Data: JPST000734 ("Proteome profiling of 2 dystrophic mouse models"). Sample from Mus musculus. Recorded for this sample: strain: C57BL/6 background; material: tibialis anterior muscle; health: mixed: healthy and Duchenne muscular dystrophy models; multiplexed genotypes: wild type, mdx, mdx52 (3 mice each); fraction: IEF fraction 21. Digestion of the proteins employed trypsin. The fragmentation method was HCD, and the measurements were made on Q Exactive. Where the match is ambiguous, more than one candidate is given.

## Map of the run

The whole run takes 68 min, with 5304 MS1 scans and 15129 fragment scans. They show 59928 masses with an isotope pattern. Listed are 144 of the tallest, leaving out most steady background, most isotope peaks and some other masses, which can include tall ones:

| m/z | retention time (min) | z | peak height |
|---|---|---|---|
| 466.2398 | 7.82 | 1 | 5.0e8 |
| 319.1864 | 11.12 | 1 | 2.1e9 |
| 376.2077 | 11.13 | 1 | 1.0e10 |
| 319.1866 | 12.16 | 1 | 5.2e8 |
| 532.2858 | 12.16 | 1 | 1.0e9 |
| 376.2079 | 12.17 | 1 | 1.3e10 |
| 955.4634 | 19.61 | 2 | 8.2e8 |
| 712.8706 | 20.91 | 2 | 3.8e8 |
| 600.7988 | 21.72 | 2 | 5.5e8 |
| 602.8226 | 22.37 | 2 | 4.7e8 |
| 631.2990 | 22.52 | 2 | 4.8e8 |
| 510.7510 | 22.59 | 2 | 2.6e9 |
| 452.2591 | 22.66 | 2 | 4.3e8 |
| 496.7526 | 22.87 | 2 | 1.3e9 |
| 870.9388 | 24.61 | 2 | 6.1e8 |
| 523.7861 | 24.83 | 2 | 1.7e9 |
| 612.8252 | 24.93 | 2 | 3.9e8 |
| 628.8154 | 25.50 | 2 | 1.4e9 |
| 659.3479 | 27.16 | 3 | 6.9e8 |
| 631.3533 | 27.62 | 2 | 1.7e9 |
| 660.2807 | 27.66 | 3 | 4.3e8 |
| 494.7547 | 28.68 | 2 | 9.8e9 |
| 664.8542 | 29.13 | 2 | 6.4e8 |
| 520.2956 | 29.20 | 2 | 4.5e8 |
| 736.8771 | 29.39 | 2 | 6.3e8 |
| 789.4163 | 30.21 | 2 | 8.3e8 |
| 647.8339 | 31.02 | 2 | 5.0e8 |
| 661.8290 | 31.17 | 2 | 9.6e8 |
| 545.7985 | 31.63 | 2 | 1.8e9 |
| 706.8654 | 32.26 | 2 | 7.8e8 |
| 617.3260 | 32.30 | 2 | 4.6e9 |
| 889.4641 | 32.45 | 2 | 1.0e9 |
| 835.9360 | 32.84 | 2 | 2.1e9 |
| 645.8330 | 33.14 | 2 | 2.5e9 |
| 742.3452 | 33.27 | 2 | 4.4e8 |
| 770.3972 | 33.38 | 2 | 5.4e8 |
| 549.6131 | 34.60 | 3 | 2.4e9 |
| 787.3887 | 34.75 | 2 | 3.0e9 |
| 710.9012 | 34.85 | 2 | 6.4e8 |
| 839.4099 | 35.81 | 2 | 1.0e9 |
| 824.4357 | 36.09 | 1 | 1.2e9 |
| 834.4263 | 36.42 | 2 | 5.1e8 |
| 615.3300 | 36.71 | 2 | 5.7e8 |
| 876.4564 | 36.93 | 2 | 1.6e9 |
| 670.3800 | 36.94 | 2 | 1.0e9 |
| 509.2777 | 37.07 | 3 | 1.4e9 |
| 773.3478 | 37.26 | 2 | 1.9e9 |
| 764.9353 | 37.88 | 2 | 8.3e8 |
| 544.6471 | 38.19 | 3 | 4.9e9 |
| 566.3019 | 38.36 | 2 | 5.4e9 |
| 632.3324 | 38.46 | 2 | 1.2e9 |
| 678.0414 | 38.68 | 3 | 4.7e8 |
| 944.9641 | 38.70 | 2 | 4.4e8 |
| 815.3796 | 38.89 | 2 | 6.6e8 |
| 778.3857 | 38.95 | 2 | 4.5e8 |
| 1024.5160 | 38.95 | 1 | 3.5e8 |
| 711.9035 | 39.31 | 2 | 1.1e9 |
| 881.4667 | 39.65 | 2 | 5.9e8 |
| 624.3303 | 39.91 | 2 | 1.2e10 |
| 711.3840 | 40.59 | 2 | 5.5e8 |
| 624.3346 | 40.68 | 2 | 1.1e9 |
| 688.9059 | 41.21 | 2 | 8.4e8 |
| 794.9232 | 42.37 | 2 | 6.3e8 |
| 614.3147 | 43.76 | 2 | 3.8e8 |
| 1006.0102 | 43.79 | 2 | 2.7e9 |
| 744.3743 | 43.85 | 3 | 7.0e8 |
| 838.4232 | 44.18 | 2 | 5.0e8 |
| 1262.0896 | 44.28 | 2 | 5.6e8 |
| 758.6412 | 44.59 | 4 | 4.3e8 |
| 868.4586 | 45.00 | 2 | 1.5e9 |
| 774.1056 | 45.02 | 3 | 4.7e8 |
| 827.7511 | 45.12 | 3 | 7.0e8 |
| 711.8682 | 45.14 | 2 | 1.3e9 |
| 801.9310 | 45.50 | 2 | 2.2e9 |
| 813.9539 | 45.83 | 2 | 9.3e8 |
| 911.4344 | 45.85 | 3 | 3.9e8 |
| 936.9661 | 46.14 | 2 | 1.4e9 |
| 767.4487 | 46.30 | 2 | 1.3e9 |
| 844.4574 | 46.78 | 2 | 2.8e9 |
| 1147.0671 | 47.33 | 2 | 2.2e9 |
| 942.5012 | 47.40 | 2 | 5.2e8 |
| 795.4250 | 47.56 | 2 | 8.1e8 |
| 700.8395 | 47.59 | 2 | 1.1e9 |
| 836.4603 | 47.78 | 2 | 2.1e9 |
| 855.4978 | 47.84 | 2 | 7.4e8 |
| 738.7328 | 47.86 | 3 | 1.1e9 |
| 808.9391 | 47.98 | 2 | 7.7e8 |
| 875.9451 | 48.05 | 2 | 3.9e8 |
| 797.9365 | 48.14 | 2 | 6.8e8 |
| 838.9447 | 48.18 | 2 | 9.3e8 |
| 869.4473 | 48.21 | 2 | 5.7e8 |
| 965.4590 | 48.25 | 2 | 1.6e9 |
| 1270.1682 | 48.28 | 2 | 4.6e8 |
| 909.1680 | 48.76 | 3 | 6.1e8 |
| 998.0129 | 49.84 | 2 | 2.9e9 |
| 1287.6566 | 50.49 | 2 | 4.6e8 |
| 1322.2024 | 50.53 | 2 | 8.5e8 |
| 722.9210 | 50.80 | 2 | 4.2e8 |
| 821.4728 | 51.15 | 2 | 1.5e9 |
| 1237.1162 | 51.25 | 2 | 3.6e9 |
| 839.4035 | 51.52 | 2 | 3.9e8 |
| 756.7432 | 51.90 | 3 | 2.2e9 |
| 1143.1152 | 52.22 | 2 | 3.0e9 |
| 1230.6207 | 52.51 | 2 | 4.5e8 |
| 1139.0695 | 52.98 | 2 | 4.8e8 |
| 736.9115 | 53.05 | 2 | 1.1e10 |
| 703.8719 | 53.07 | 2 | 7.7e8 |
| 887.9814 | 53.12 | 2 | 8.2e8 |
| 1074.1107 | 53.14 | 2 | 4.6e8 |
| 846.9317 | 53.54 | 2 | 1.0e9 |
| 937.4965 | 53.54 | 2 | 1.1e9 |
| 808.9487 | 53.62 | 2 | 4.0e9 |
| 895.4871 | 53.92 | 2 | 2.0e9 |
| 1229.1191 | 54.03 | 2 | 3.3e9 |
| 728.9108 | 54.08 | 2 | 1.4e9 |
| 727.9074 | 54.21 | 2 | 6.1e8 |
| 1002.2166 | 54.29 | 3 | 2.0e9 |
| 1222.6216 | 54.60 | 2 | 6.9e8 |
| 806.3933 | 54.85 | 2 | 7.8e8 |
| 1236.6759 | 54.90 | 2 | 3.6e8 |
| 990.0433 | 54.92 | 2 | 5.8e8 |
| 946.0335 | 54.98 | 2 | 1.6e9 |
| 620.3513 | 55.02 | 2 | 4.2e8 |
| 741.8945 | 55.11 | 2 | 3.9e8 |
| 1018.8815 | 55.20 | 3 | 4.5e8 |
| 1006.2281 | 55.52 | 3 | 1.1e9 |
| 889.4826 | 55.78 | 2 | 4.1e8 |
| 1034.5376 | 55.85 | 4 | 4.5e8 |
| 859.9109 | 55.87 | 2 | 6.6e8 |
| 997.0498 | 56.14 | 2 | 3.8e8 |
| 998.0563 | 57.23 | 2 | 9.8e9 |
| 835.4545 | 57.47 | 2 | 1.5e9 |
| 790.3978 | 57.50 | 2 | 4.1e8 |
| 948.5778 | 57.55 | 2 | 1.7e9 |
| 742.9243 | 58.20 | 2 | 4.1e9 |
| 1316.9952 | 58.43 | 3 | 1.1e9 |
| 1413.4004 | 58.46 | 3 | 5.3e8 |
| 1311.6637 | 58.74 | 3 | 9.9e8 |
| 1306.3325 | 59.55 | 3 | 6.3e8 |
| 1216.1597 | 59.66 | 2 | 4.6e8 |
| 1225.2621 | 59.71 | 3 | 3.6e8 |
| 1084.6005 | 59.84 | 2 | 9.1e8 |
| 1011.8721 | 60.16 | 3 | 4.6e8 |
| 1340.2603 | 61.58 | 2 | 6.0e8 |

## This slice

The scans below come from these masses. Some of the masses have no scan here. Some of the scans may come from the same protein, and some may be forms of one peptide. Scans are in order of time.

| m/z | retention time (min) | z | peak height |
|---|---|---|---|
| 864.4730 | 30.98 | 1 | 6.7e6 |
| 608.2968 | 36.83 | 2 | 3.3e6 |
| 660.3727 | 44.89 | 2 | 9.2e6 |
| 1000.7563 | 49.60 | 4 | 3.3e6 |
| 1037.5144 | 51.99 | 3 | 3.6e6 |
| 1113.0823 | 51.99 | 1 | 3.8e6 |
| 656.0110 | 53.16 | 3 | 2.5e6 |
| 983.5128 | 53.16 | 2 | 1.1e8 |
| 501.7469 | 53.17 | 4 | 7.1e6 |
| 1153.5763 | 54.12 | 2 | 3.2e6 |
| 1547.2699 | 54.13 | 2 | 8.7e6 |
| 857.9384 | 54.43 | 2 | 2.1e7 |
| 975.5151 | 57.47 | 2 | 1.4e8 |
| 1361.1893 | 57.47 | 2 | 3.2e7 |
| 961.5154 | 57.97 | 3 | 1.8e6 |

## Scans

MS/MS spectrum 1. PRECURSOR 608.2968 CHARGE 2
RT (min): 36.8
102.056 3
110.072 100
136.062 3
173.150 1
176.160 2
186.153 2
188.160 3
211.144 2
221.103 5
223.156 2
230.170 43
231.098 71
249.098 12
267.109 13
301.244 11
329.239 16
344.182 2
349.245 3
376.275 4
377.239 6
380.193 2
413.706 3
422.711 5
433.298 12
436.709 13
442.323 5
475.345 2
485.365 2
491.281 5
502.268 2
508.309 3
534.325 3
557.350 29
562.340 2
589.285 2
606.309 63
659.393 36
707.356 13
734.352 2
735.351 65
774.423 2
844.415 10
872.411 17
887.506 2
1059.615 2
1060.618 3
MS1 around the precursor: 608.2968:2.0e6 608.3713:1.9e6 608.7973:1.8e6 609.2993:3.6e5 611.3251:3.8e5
Match: [TMT6plex]-FNDEHIPD
Estimated probability: 0.98
Protein: Filamin-C (Flnc, Q8VHX6) (or a close relative)
Ions assigned: y2 at 231.098, y3 at 344.182, b1 at 377.239, b2 at 491.281, b3 at 606.309, b4 at 735.351, b5 at 872.411, b5^2+ at 436.709, b3-NH3 at 589.285, a1 at 349.245, a4 at 707.356, a5 at 844.415, int(IP) at 211.144, int(EH-H2O) at 249.098, int(EH) at 267.109, int(EHI) at 380.193, immonium E at 102.056, immonium H at 110.072, whole tag at 230.170

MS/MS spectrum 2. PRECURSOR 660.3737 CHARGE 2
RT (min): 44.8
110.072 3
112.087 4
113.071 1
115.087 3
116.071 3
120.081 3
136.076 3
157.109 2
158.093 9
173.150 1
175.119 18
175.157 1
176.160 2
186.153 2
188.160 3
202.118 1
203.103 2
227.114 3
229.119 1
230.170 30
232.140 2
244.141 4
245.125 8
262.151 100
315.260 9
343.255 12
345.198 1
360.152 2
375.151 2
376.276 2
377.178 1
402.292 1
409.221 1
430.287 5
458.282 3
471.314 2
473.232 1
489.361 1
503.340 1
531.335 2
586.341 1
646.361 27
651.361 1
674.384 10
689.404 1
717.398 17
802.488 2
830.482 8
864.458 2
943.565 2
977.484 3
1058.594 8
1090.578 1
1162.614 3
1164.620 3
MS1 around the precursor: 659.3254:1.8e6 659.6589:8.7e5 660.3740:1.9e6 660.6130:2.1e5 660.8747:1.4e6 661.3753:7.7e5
Match: [TMT6plex]-LSTDAILDSR
Estimated probability: 0.99
Protein: Mitogen-activated protein kinase kinase kinase 4 (Map3k4, O08648)
Ions assigned: y1 at 175.119, y2 at 262.151, y3 at 377.178, y6 at 674.384, y9 at 977.484, b1 at 343.255, b2 at 430.287, b3 at 531.335, b4 at 646.361, b5 at 717.398, b6 at 830.482, b7 at 943.565, b8 at 1058.594, y1-H2O at 157.109, y1-NH3 at 158.093, y2-H2O at 244.141, y2-NH3 at 245.125, y3-NH3 at 360.152, y4-NH3 at 473.232, a1 at 315.260, a2 at 402.292, a3 at 503.340, a5 at 689.404, a6 at 802.488, prec-H2O^2+ at 651.361, int(LD) at 229.119, int(STDA) at 375.151, immonium R-NH3 at 112.087, whole tag at 230.170

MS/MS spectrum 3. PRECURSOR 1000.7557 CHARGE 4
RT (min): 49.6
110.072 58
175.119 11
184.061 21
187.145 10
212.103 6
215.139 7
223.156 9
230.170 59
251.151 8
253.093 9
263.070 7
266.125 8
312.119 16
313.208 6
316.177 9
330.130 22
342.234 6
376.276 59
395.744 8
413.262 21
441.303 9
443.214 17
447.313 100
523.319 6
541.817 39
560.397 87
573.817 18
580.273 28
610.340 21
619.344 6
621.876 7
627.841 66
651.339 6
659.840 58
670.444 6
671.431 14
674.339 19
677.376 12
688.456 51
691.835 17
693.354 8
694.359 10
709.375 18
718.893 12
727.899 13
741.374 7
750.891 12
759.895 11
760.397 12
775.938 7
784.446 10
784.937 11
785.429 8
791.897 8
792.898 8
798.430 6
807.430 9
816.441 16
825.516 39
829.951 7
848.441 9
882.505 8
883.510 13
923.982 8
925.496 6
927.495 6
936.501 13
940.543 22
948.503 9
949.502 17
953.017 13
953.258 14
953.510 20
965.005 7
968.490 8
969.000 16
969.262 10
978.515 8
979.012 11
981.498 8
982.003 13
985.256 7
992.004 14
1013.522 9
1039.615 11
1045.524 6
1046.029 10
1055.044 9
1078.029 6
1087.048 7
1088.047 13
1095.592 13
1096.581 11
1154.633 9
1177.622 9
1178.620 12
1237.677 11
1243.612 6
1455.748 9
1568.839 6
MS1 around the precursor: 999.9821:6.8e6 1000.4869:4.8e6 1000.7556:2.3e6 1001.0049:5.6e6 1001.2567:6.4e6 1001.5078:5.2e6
Match: [TMT6plex]-M[Dioxidation]MVDK[TMT6plex]DGDVTITNDGATILSMM[Oxidation]DVDHQIAK[TMT6plex]
Estimated probability: 0.55
Close rivals: [TMT6plex]-MM[Dioxidation]VDK[TMT6plex]DGDVTITNDGATILSMM[Oxidation]DVDHQIAK[TMT6plex], probability 0.25; [TMT6plex]-M[Dioxidation]MVDK[TMT6plex]DGDVTITNDGATILSM[Oxidation]MDVDHQIAK[TMT6plex], probability 0.10
The site of the modification is ambiguous.
Protein: T-complex protein 1 subunit epsilon (Cct5, P80316)
Ions assigned (top candidate): y1 at 376.276, y2 at 447.313, y3 at 560.397, y4 at 688.456, y5 at 825.516, y5^2+ at 413.262, y6 at 940.543, y7 at 1039.615, y8 at 1154.633, y9^2+ at 651.339, y14^2+ at 923.982, y17^2+ at 1045.524, b5 at 1095.592, b8^2+ at 691.835, b9^2+ at 741.374, b10^2+ at 791.897, b11^2+ at 848.441, y4-H2O at 670.444, y4-NH3 at 671.431, y9-CH4SO at 1237.677, y9-CH4SO^2+ at 619.344, y11-CH4SO at 1455.748, y12-CH4SO at 1568.839, y16-H2O^2+ at 979.012, y17-CH4SO^2+ at 1013.522, int(DVD) at 330.130, immonium H at 110.072, whole tag at 230.170, y17^2+ M+1 at 1046.029

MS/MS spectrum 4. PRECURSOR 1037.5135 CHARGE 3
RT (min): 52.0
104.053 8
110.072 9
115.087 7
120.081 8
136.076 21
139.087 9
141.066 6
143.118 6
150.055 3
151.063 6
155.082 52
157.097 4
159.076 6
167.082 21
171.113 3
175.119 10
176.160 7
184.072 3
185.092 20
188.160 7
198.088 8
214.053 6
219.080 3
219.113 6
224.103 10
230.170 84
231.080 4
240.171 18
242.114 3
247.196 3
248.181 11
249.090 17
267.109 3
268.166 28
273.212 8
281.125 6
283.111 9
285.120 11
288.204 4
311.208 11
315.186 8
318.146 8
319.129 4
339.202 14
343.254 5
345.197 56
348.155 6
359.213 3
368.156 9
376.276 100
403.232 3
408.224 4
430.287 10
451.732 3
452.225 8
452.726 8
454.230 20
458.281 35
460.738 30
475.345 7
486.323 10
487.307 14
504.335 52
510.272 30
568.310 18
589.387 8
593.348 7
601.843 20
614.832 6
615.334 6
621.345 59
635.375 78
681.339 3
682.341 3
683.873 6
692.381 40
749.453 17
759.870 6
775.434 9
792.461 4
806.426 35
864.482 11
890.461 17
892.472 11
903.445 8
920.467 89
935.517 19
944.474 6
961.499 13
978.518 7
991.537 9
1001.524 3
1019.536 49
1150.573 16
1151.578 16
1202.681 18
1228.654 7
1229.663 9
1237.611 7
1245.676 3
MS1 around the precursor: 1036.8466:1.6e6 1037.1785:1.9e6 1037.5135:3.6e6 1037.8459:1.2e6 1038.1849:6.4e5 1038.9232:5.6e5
Match: [TMT6plex]-DLYANNVMSGGTTM[Oxidation]YPGIADRMQ[Deamidated]K[TMT6plex] selected as M+2
Estimated probability: 0.90
Protein: Actin, alpha skeletal muscle (Acta1, P68134)
Ions assigned: y1 at 376.276, y4 at 792.461, y6 at 978.518, y9 at 1245.676, b1 at 345.197, b2 at 458.281, b3 at 621.345, b4 at 692.381, b5 at 806.426, b6 at 920.467, b7 at 1019.536, b8 at 1150.573, b9 at 1237.611, y2-H2O at 487.307, y4-NH3 at 775.434, y5-NH3 at 890.461, y6-NH3 at 961.499, y9-NH3 at 1228.654, y9-NH3^2+ at 614.832, b6-NH3 at 903.445, b7-H2O at 1001.524, a2 at 430.287, a3 at 593.348, a6 at 892.472, a7 at 991.537, int(PGI) at 268.166, int(VMS) at 318.146, int(PGIA) at 339.202, int(PGIAD) at 454.230, immonium M at 104.053, immonium Y at 136.076, whole tag at 230.170, y9-NH3^2+ M+1 at 615.334, b8 M+1 at 1151.578, y9-NH3 M+1 at 1229.663

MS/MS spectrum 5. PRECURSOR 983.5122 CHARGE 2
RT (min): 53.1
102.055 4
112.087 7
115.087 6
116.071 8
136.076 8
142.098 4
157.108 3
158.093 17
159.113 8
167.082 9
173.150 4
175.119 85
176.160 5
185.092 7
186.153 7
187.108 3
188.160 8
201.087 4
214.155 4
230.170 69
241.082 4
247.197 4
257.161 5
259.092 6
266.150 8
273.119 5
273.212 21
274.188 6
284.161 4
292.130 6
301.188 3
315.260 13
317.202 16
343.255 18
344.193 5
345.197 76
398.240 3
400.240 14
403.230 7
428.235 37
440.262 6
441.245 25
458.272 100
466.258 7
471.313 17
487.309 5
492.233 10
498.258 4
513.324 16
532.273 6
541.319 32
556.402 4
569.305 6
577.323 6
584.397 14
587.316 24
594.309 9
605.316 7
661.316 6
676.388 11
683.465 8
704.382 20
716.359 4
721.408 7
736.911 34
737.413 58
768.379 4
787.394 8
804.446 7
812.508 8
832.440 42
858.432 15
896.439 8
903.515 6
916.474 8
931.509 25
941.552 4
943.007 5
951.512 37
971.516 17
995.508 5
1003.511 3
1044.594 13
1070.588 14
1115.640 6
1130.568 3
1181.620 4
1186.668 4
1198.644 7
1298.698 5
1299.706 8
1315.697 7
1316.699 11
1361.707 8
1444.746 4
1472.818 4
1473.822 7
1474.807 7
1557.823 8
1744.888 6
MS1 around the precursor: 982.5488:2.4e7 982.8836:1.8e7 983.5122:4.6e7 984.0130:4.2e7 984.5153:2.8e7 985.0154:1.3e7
Match: [TMT6plex]-DM[Oxidation]LYQVLAAEEPSVR
Estimated probability: 0.99
Protein: Sepiapterin reductase (Spr, Q64105)
Ions assigned: y1 at 175.119, y2 at 274.188, y4 at 458.272, y5 at 587.316, y6 at 716.359, y7 at 787.394, y8 at 858.432, y9 at 971.516, y10 at 1070.588, y11 at 1198.644, y12 at 1361.707, b1 at 345.197, b2 at 492.233, b3 at 605.316, b4 at 768.379, b5 at 896.439, b6 at 995.508, y1-H2O at 157.108, y1-NH3 at 158.093, y2-NH3 at 257.161, y3-NH3 at 344.193, y4-H2O at 440.262, y4-NH3 at 441.245, y5-H2O at 569.305, y11-NH3 at 1181.620, y14-CH4SO at 1557.823, b2-CH4SO at 428.235, b3-CH4SO at 541.319, b4-CH4SO at 704.382, b5-CH4SO at 832.440, b6-CH4SO at 931.509, b7-CH4SO at 1044.594, b9-CH4SO at 1186.668, b11-CH4SO at 1444.746, a1 at 317.202, a3 at 577.323, prec-CH4SO^2+ at 951.512, int(PSV-H2O) at 266.150, int(PSV) at 284.161, immonium E at 102.055, immonium R-NH3 at 112.087, immonium Y at 136.076, whole tag at 230.170

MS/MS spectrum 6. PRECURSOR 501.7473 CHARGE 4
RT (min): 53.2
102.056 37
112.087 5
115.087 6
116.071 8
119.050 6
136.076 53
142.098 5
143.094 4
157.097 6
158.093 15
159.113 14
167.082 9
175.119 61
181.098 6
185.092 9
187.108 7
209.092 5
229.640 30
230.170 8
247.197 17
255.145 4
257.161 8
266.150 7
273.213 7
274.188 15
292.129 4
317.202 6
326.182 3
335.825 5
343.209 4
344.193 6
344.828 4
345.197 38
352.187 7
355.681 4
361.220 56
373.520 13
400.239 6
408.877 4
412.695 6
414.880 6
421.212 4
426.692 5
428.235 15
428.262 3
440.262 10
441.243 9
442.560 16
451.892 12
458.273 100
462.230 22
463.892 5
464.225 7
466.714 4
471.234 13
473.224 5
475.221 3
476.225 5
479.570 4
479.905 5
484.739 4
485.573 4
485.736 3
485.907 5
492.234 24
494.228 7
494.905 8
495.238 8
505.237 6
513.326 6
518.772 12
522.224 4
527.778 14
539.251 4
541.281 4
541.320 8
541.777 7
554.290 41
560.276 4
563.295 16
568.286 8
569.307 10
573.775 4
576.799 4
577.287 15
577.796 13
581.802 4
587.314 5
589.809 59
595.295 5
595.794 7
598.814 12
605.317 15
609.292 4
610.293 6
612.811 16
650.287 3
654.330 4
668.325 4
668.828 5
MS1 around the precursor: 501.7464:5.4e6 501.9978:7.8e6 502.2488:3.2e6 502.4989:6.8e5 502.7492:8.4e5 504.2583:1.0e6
Against scan 5, this peptide measures about 37.95 Da heavier. The peaks in common include scan 5's b1, b2, b3, y1, y2, y4 and y5.
Match: [TMT6plex]-DM[Oxidation]LYQVLAAEEPSVR with a calcium ion in place of two protons (+37.947 Da); the site is not settled
Estimated probability: 0.90
Protein: Sepiapterin reductase (Spr, Q64105)
Ions assigned: y1 at 175.119, y2 at 274.188, y3 at 361.220, y4 at 458.273, y4^2+ at 229.640, y5 at 587.314, y9^2+ at 505.237, b1 at 345.197, b2 at 492.234, b3 at 605.317, y1-NH3 at 158.093, y2-NH3 at 257.161, y3-H2O at 343.209, y3-NH3 at 344.193, y4-H2O at 440.262, y4-NH3 at 441.243, y5-H2O at 569.307, b2-CH4SO at 428.235, b3-CH4SO at 541.320, a1 at 317.202, int(PS-CO) at 157.097, int(SV-CO) at 159.113, int(PS-H2O) at 167.082, int(PS) at 185.092, int(SV) at 187.108, int(YQ) at 292.129, immonium E at 102.056, immonium R-NH3 at 112.087, immonium Y at 136.076, whole tag at 230.170

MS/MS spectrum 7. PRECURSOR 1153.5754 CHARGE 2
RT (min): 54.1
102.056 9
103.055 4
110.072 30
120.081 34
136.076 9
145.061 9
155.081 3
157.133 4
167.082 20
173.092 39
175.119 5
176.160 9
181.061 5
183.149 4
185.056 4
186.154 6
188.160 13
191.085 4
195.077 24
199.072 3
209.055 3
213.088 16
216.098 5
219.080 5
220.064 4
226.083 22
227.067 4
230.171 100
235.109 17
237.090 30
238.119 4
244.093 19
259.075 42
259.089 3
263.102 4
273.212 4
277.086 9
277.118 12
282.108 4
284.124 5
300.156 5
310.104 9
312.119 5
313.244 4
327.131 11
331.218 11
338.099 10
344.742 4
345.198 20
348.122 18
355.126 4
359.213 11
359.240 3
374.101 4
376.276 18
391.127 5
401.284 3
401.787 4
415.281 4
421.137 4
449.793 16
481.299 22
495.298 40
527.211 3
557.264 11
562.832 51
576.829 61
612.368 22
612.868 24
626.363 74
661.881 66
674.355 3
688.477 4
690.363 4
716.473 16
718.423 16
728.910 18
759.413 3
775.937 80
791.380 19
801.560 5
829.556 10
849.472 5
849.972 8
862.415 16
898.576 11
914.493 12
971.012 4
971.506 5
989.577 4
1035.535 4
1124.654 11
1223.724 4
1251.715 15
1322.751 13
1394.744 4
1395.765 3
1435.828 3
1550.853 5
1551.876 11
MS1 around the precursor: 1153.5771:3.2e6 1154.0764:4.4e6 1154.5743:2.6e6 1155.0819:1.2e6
Match: [TMT6plex]-EK[TMT6plex]LC[Carbamidomethyl]YVALDFENEM[Oxidation]A
Estimated probability: 0.99
Protein: Actin, alpha skeletal muscle (Acta1, P68134) (or a close relative)
Ions assigned: y2 at 237.090, b1 at 359.213, b2 at 716.473, b3 at 829.556, b4 at 989.577, b6 at 1251.715, b7 at 1322.751, b7^2+ at 661.881, b8 at 1435.828, b8^2+ at 718.423, b9 at 1550.853, b9^2+ at 775.937, b10^2+ at 849.472, b12^2+ at 971.012, b13^2+ at 1035.535, y2-CH4SO at 173.092, y2-H2O at 219.080, y3-H2O at 348.122, a1 at 331.218, a2 at 688.477, a3 at 801.560, a6 at 1223.724, int(ALD) at 300.156, int(NEM[Oxidation]) at 391.127, immonium E at 102.056, immonium F at 120.081, immonium Y at 136.076, whole tag at 230.171, b10^2+ M+1 at 849.972, b12^2+ M+1 at 971.506

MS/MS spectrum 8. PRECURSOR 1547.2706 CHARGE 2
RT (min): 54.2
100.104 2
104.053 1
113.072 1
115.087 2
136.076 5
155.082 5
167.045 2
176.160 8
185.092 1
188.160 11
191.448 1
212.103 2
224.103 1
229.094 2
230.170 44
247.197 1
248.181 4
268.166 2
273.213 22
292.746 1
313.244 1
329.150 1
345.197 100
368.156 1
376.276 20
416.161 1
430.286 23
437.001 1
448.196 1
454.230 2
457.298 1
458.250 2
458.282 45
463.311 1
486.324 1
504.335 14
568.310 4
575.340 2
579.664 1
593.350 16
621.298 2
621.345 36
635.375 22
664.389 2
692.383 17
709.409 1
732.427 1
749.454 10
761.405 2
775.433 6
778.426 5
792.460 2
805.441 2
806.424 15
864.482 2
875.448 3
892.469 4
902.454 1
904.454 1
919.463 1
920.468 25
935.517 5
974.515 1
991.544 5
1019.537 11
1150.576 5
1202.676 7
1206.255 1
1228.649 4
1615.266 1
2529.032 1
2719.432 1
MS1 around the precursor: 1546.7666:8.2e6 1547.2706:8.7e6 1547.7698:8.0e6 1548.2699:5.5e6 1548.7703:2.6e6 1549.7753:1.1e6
Match: [TMT6plex]-DLYANNVMSGGTTMYPGIADRMQ[Deamidated]K[TMT6plex] selected as M+1
Estimated probability: 0.75
Close rivals: [TMT6plex]-DLYANNVMSGGTTMYPGIADRMQK[TMT6plex] selected as M+2, probability 0.15
Either deamidation, or the instrument picked a heavier isotope.
Protein: Actin, alpha skeletal muscle (Acta1, P68134)
Ions assigned (top candidate): y1 at 376.276, y4 at 792.460, b1 at 345.197, b2 at 458.282, b3 at 621.345, b4 at 692.383, b5 at 806.424, b6 at 920.468, b7 at 1019.537, b8 at 1150.576, y4-NH3 at 775.433, y9-NH3 at 1228.649, y15-H2O^2+ at 919.463, b6-H2O at 902.454, a2 at 430.286, a3 at 593.350, a4 at 664.389, a5 at 778.426, a6 at 892.469, a7 at 991.544, int(PG) at 155.082, int(NN) at 229.094, int(PGI) at 268.166, int(PGIAD) at 454.230, immonium M at 104.053, immonium Y at 136.076, whole tag at 230.170

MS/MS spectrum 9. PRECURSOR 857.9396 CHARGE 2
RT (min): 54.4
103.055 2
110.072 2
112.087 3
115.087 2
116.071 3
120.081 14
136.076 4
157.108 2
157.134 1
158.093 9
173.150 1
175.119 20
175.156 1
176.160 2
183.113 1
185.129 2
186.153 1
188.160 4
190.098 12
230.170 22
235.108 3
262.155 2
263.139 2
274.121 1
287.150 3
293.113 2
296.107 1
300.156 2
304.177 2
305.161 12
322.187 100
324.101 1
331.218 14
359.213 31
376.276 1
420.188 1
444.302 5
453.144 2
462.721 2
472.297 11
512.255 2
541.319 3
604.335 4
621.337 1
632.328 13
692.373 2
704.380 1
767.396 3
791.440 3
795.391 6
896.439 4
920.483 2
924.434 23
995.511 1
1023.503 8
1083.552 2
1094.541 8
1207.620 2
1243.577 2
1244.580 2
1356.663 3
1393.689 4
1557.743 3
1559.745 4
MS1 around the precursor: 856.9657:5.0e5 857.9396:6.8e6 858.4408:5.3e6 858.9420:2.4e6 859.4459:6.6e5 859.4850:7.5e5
Match: [TMT6plex]-EIC[Carbamidomethyl]YEVALADFR
Estimated probability: 0.99
Protein: Kinesin-like protein KIF1C (Kif1c, O35071)
Ions assigned: y1 at 175.119, y2 at 322.187, y5 at 621.337, y6 at 692.373, y7 at 791.440, y8 at 920.483, y9 at 1083.552, y10 at 1243.577, y11 at 1356.663, b1 at 359.213, b2 at 472.297, b3 at 632.328, b4 at 795.391, b5 at 924.434, b6 at 1023.503, b7 at 1094.541, b8 at 1207.620, b10 at 1393.689, y1-H2O at 157.108, y1-NH3 at 158.093, y2-H2O at 304.177, y2-NH3 at 305.161, y3-NH3 at 420.188, a1 at 331.218, a2 at 444.302, a3 at 604.335, a4 at 767.396, a5 at 896.439, a6 at 995.511, int(AL-CO) at 157.134, int(AL) at 185.129, int(IC[Carbamidomethyl]) at 274.121, int(YE) at 293.113, int(C[Carbamidomethyl]Y-CO) at 296.107, int(EVA) at 300.156, int(C[Carbamidomethyl]Y) at 324.101, int(C[Carbamidomethyl]YE) at 453.144, immonium R-NH3 at 112.087, immonium F at 120.081, immonium Y at 136.076, whole tag at 230.170, y10 M+1 at 1244.580

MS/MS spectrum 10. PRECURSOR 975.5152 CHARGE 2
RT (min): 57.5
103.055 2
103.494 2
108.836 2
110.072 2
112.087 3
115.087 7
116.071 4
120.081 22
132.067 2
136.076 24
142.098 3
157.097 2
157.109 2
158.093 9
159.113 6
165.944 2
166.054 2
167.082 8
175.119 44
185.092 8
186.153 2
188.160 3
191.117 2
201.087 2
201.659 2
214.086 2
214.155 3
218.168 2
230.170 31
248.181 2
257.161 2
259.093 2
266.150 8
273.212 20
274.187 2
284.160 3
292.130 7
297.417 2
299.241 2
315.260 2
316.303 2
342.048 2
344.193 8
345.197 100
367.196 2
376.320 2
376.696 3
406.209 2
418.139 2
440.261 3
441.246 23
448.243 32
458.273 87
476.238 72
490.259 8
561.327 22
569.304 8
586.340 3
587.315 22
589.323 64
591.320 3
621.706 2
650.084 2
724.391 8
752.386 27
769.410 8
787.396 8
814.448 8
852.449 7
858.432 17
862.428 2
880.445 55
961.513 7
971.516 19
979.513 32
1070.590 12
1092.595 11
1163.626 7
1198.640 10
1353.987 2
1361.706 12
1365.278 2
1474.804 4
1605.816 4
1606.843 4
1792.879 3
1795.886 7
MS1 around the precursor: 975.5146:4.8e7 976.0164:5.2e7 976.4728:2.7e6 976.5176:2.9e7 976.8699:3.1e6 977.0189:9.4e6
Against scan 5, the neutral mass is about 15.99 Da lighter. Shared peaks include scan 5's y4, y5, y7, y8, y9, y10, y11 and y12. Moved by the same mass: that scan's b2 to 476.238, b3 to 589.323, b4 to 752.386, b5 to 880.445, b6 to 979.513.
Match: [TMT6plex]-DMLYQVLAAEEPSVR
Estimated probability: 0.99
Protein: Sepiapterin reductase (Spr, Q64105)
Ions assigned: y1 at 175.119, y2 at 274.187, y4 at 458.273, y5 at 587.315, y7 at 787.396, y8 at 858.432, y9 at 971.516, y10 at 1070.590, y11 at 1198.640, y12 at 1361.706, y13 at 1474.804, b1 at 345.197, b2 at 476.238, b3 at 589.323, b4 at 752.386, b5 at 880.445, b6 at 979.513, b7 at 1092.595, b8 at 1163.626, y1-H2O at 157.109, y1-NH3 at 158.093, y2-NH3 at 257.161, y3-NH3 at 344.193, y4-H2O at 440.261, y4-NH3 at 441.246, y5-H2O at 569.304, b5-H2O at 862.428, a2 at 448.243, a3 at 561.327, a4 at 724.391, a5 at 852.449, int(PS-CO) at 157.097, int(PS-H2O) at 167.082, int(PS) at 185.092, int(AE) at 201.087, int(EE) at 259.093, int(PSV-H2O) at 266.150, int(PSV) at 284.160, int(YQ) at 292.130, immonium R-NH3 at 112.087, immonium Y at 136.076, whole tag at 230.170

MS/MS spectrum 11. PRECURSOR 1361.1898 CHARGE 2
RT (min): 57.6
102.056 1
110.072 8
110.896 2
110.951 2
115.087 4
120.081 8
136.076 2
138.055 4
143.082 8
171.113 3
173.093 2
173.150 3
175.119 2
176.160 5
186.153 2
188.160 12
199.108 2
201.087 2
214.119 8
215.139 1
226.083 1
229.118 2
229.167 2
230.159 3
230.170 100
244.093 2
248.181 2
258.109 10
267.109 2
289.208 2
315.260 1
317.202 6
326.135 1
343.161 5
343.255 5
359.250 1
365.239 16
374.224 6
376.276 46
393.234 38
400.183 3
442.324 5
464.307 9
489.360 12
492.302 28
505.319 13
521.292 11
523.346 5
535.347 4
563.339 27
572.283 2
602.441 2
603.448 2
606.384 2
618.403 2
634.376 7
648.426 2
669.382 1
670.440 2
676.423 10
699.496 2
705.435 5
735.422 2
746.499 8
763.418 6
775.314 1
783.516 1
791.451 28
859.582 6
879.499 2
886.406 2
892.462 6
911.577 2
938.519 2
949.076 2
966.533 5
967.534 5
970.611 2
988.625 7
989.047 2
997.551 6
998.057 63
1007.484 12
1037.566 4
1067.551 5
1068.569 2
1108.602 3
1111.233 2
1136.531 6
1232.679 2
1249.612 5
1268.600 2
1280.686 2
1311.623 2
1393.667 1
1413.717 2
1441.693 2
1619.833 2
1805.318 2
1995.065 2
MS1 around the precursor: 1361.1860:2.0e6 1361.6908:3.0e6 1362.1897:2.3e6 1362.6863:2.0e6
Match: [TMT6plex]-YVALDFENEMATAASSSSLEK[TMT6plex]
Estimated probability: 0.99
Protein: Actin, alpha skeletal muscle (Acta1, P68134) (or a close relative)
Ions assigned: y1 at 376.276, y2 at 505.319, y3 at 618.403, y4 at 705.435, y6 at 879.499, y7 at 966.533, y8 at 1037.566, y9 at 1108.602, y11 at 1280.686, b1 at 393.234, b2 at 492.302, b3 at 563.339, b4 at 676.423, b5 at 791.451, b6 at 938.519, b10 at 1441.693, y1-NH3 at 359.250, a1 at 365.239, a2 at 464.307, a3 at 535.347, a4 at 648.426, immonium E at 102.056, immonium F at 120.081, immonium Y at 136.076, whole tag at 230.170, y7 M+1 at 967.534

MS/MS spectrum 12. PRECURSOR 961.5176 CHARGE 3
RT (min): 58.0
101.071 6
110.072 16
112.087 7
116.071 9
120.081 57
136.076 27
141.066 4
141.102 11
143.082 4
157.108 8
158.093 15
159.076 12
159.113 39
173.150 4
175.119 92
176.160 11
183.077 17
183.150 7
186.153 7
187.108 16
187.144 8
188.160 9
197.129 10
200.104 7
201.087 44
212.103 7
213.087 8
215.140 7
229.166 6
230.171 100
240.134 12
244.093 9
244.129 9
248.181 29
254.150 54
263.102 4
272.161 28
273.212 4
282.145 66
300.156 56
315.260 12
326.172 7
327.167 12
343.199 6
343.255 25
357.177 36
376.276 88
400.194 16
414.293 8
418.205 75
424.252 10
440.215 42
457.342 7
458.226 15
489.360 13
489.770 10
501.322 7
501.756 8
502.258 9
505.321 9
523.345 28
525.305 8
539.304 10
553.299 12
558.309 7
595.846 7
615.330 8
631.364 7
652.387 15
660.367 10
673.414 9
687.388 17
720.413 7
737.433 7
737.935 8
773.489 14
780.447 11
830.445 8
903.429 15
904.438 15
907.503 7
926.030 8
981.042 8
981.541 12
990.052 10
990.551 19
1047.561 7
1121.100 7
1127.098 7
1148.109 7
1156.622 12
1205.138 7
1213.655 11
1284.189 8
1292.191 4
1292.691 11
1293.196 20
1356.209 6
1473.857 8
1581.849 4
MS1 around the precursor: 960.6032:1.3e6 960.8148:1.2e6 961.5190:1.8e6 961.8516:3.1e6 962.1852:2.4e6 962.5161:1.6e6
Match: [Acetyl]-ASVGTLAFDEYGRPFLIIK[TMT6plex]DQDR
Estimated probability: 0.99
Protein: T-complex protein 1 subunit epsilon (Cct5, P80316)
Ions assigned: y1 at 175.119, y3 at 418.205, y10 at 1473.857, y10^2+ at 737.433, y14^2+ at 990.052, y15^2+ at 1047.561, y16^2+ at 1121.100, y17^2+ at 1156.622, y20^2+ at 1292.191, b2 at 201.087, b3 at 300.156, b4 at 357.177, b5 at 458.226, b9 at 904.438, y1-H2O at 157.108, y1-NH3 at 158.093, y3-H2O at 400.194, y14-H2O^2+ at 981.042, y14-NH3^2+ at 981.541, y17-NH3^2+ at 1148.109, b2-H2O at 183.077, b3-H2O at 282.145, b5-H2O at 440.215, b6-H2O at 553.299, a3 at 272.161, int(GT-H2O) at 141.066, int(GT) at 159.076, int(SV-CO) at 159.113, int(SV) at 187.108, int(TL-CO) at 187.144, int(TL-H2O) at 197.129, int(TL) at 215.140, int(DQ) at 244.093, int(SVG) at 244.129, int(FD) at 263.102, int(GTLA) at 343.199, immonium Q at 101.071, immonium R-NH3 at 112.087, immonium F at 120.081, immonium Y at 136.076, whole tag at 230.171, y10^2+ M+1 at 737.935, y14^2+ M+1 at 990.551, y20^2+ M+1 at 1292.691, y20^2+ M+2 at 1293.196
Likely co-fragmented peptide: [TMT6plex]-AGAEGSSNVFSMFDQTQIQEFK[TMT6plex] (3+, m/z 960.48): y1 at 376.276, y2 at 523.345, b4 at 558.309, b5 at 615.330, y3 at 652.387, y4 at 780.447

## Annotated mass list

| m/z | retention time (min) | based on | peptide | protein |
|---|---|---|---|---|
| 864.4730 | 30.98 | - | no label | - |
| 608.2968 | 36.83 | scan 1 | [TMT6plex]-FNDEHIPD | Flnc (or a close relative) |
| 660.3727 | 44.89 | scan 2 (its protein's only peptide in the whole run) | [TMT6plex]-LSTDAILDSR | Map3k4 (rests on one peptide) |
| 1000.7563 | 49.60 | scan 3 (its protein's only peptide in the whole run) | [TMT6plex]-M[Dioxidation]MVDK[TMT6plex]DGDVTITNDGATILSMM[Oxidation]DVDHQIAK[TMT6plex] (site uncertain) | Cct5 (rests on one peptide) |
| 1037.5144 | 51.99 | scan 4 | [TMT6plex]-DLYANNVMSGGTTM[Oxidation]YPGIADRMQ[Deamidated]K[TMT6plex] selected as M+2 | Acta1 |
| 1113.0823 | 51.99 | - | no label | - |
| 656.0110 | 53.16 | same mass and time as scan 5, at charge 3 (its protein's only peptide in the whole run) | [TMT6plex]-DM[Oxidation]LYQVLAAEEPSVR | Spr (rests on one peptide) |
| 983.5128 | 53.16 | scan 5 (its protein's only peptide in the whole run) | [TMT6plex]-DM[Oxidation]LYQVLAAEEPSVR | Spr (rests on one peptide) |
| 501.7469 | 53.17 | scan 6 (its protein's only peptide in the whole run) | [TMT6plex]-DM[Oxidation]LYQVLAAEEPSVR, carrying a calcium ion in place of two protons (+37.947 Da) at an undetermined site | Spr (rests on one peptide) |
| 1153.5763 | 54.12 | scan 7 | [TMT6plex]-EK[TMT6plex]LC[Carbamidomethyl]YVALDFENEM[Oxidation]A | Acta1 (or a close relative) |
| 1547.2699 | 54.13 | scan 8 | [TMT6plex]-DLYANNVMSGGTTMYPGIADRMQ[Deamidated]K[TMT6plex] selected as M+1 (uncertain) | Acta1 |
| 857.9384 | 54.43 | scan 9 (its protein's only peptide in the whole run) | [TMT6plex]-EIC[Carbamidomethyl]YEVALADFR | Kif1c (rests on one peptide) |
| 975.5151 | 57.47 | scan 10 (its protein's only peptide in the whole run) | [TMT6plex]-DMLYQVLAAEEPSVR | Spr (rests on one peptide) |
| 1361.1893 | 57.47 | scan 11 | [TMT6plex]-YVALDFENEMATAASSSSLEK[TMT6plex] | Acta1 (or a close relative) |
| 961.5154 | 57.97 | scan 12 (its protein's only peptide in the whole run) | [Acetyl]-ASVGTLAFDEYGRPFLIIK[TMT6plex]DQDR | Cct5 (rests on one peptide) |

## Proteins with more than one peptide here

- Scans 3 and 12: 2 peptides of T-complex protein 1 subunit epsilon (Cct5, P80316). These scans cover residues 2-24 and 60-89 of its 541 residues.
- Scans 4, 7, 8 and 11: 3 peptides of Actin, alpha skeletal muscle (Acta1, P68134). These scans cover residues 216-240 and 294-317 of its 377 residues. 2 of the peptides could also come from a close relative.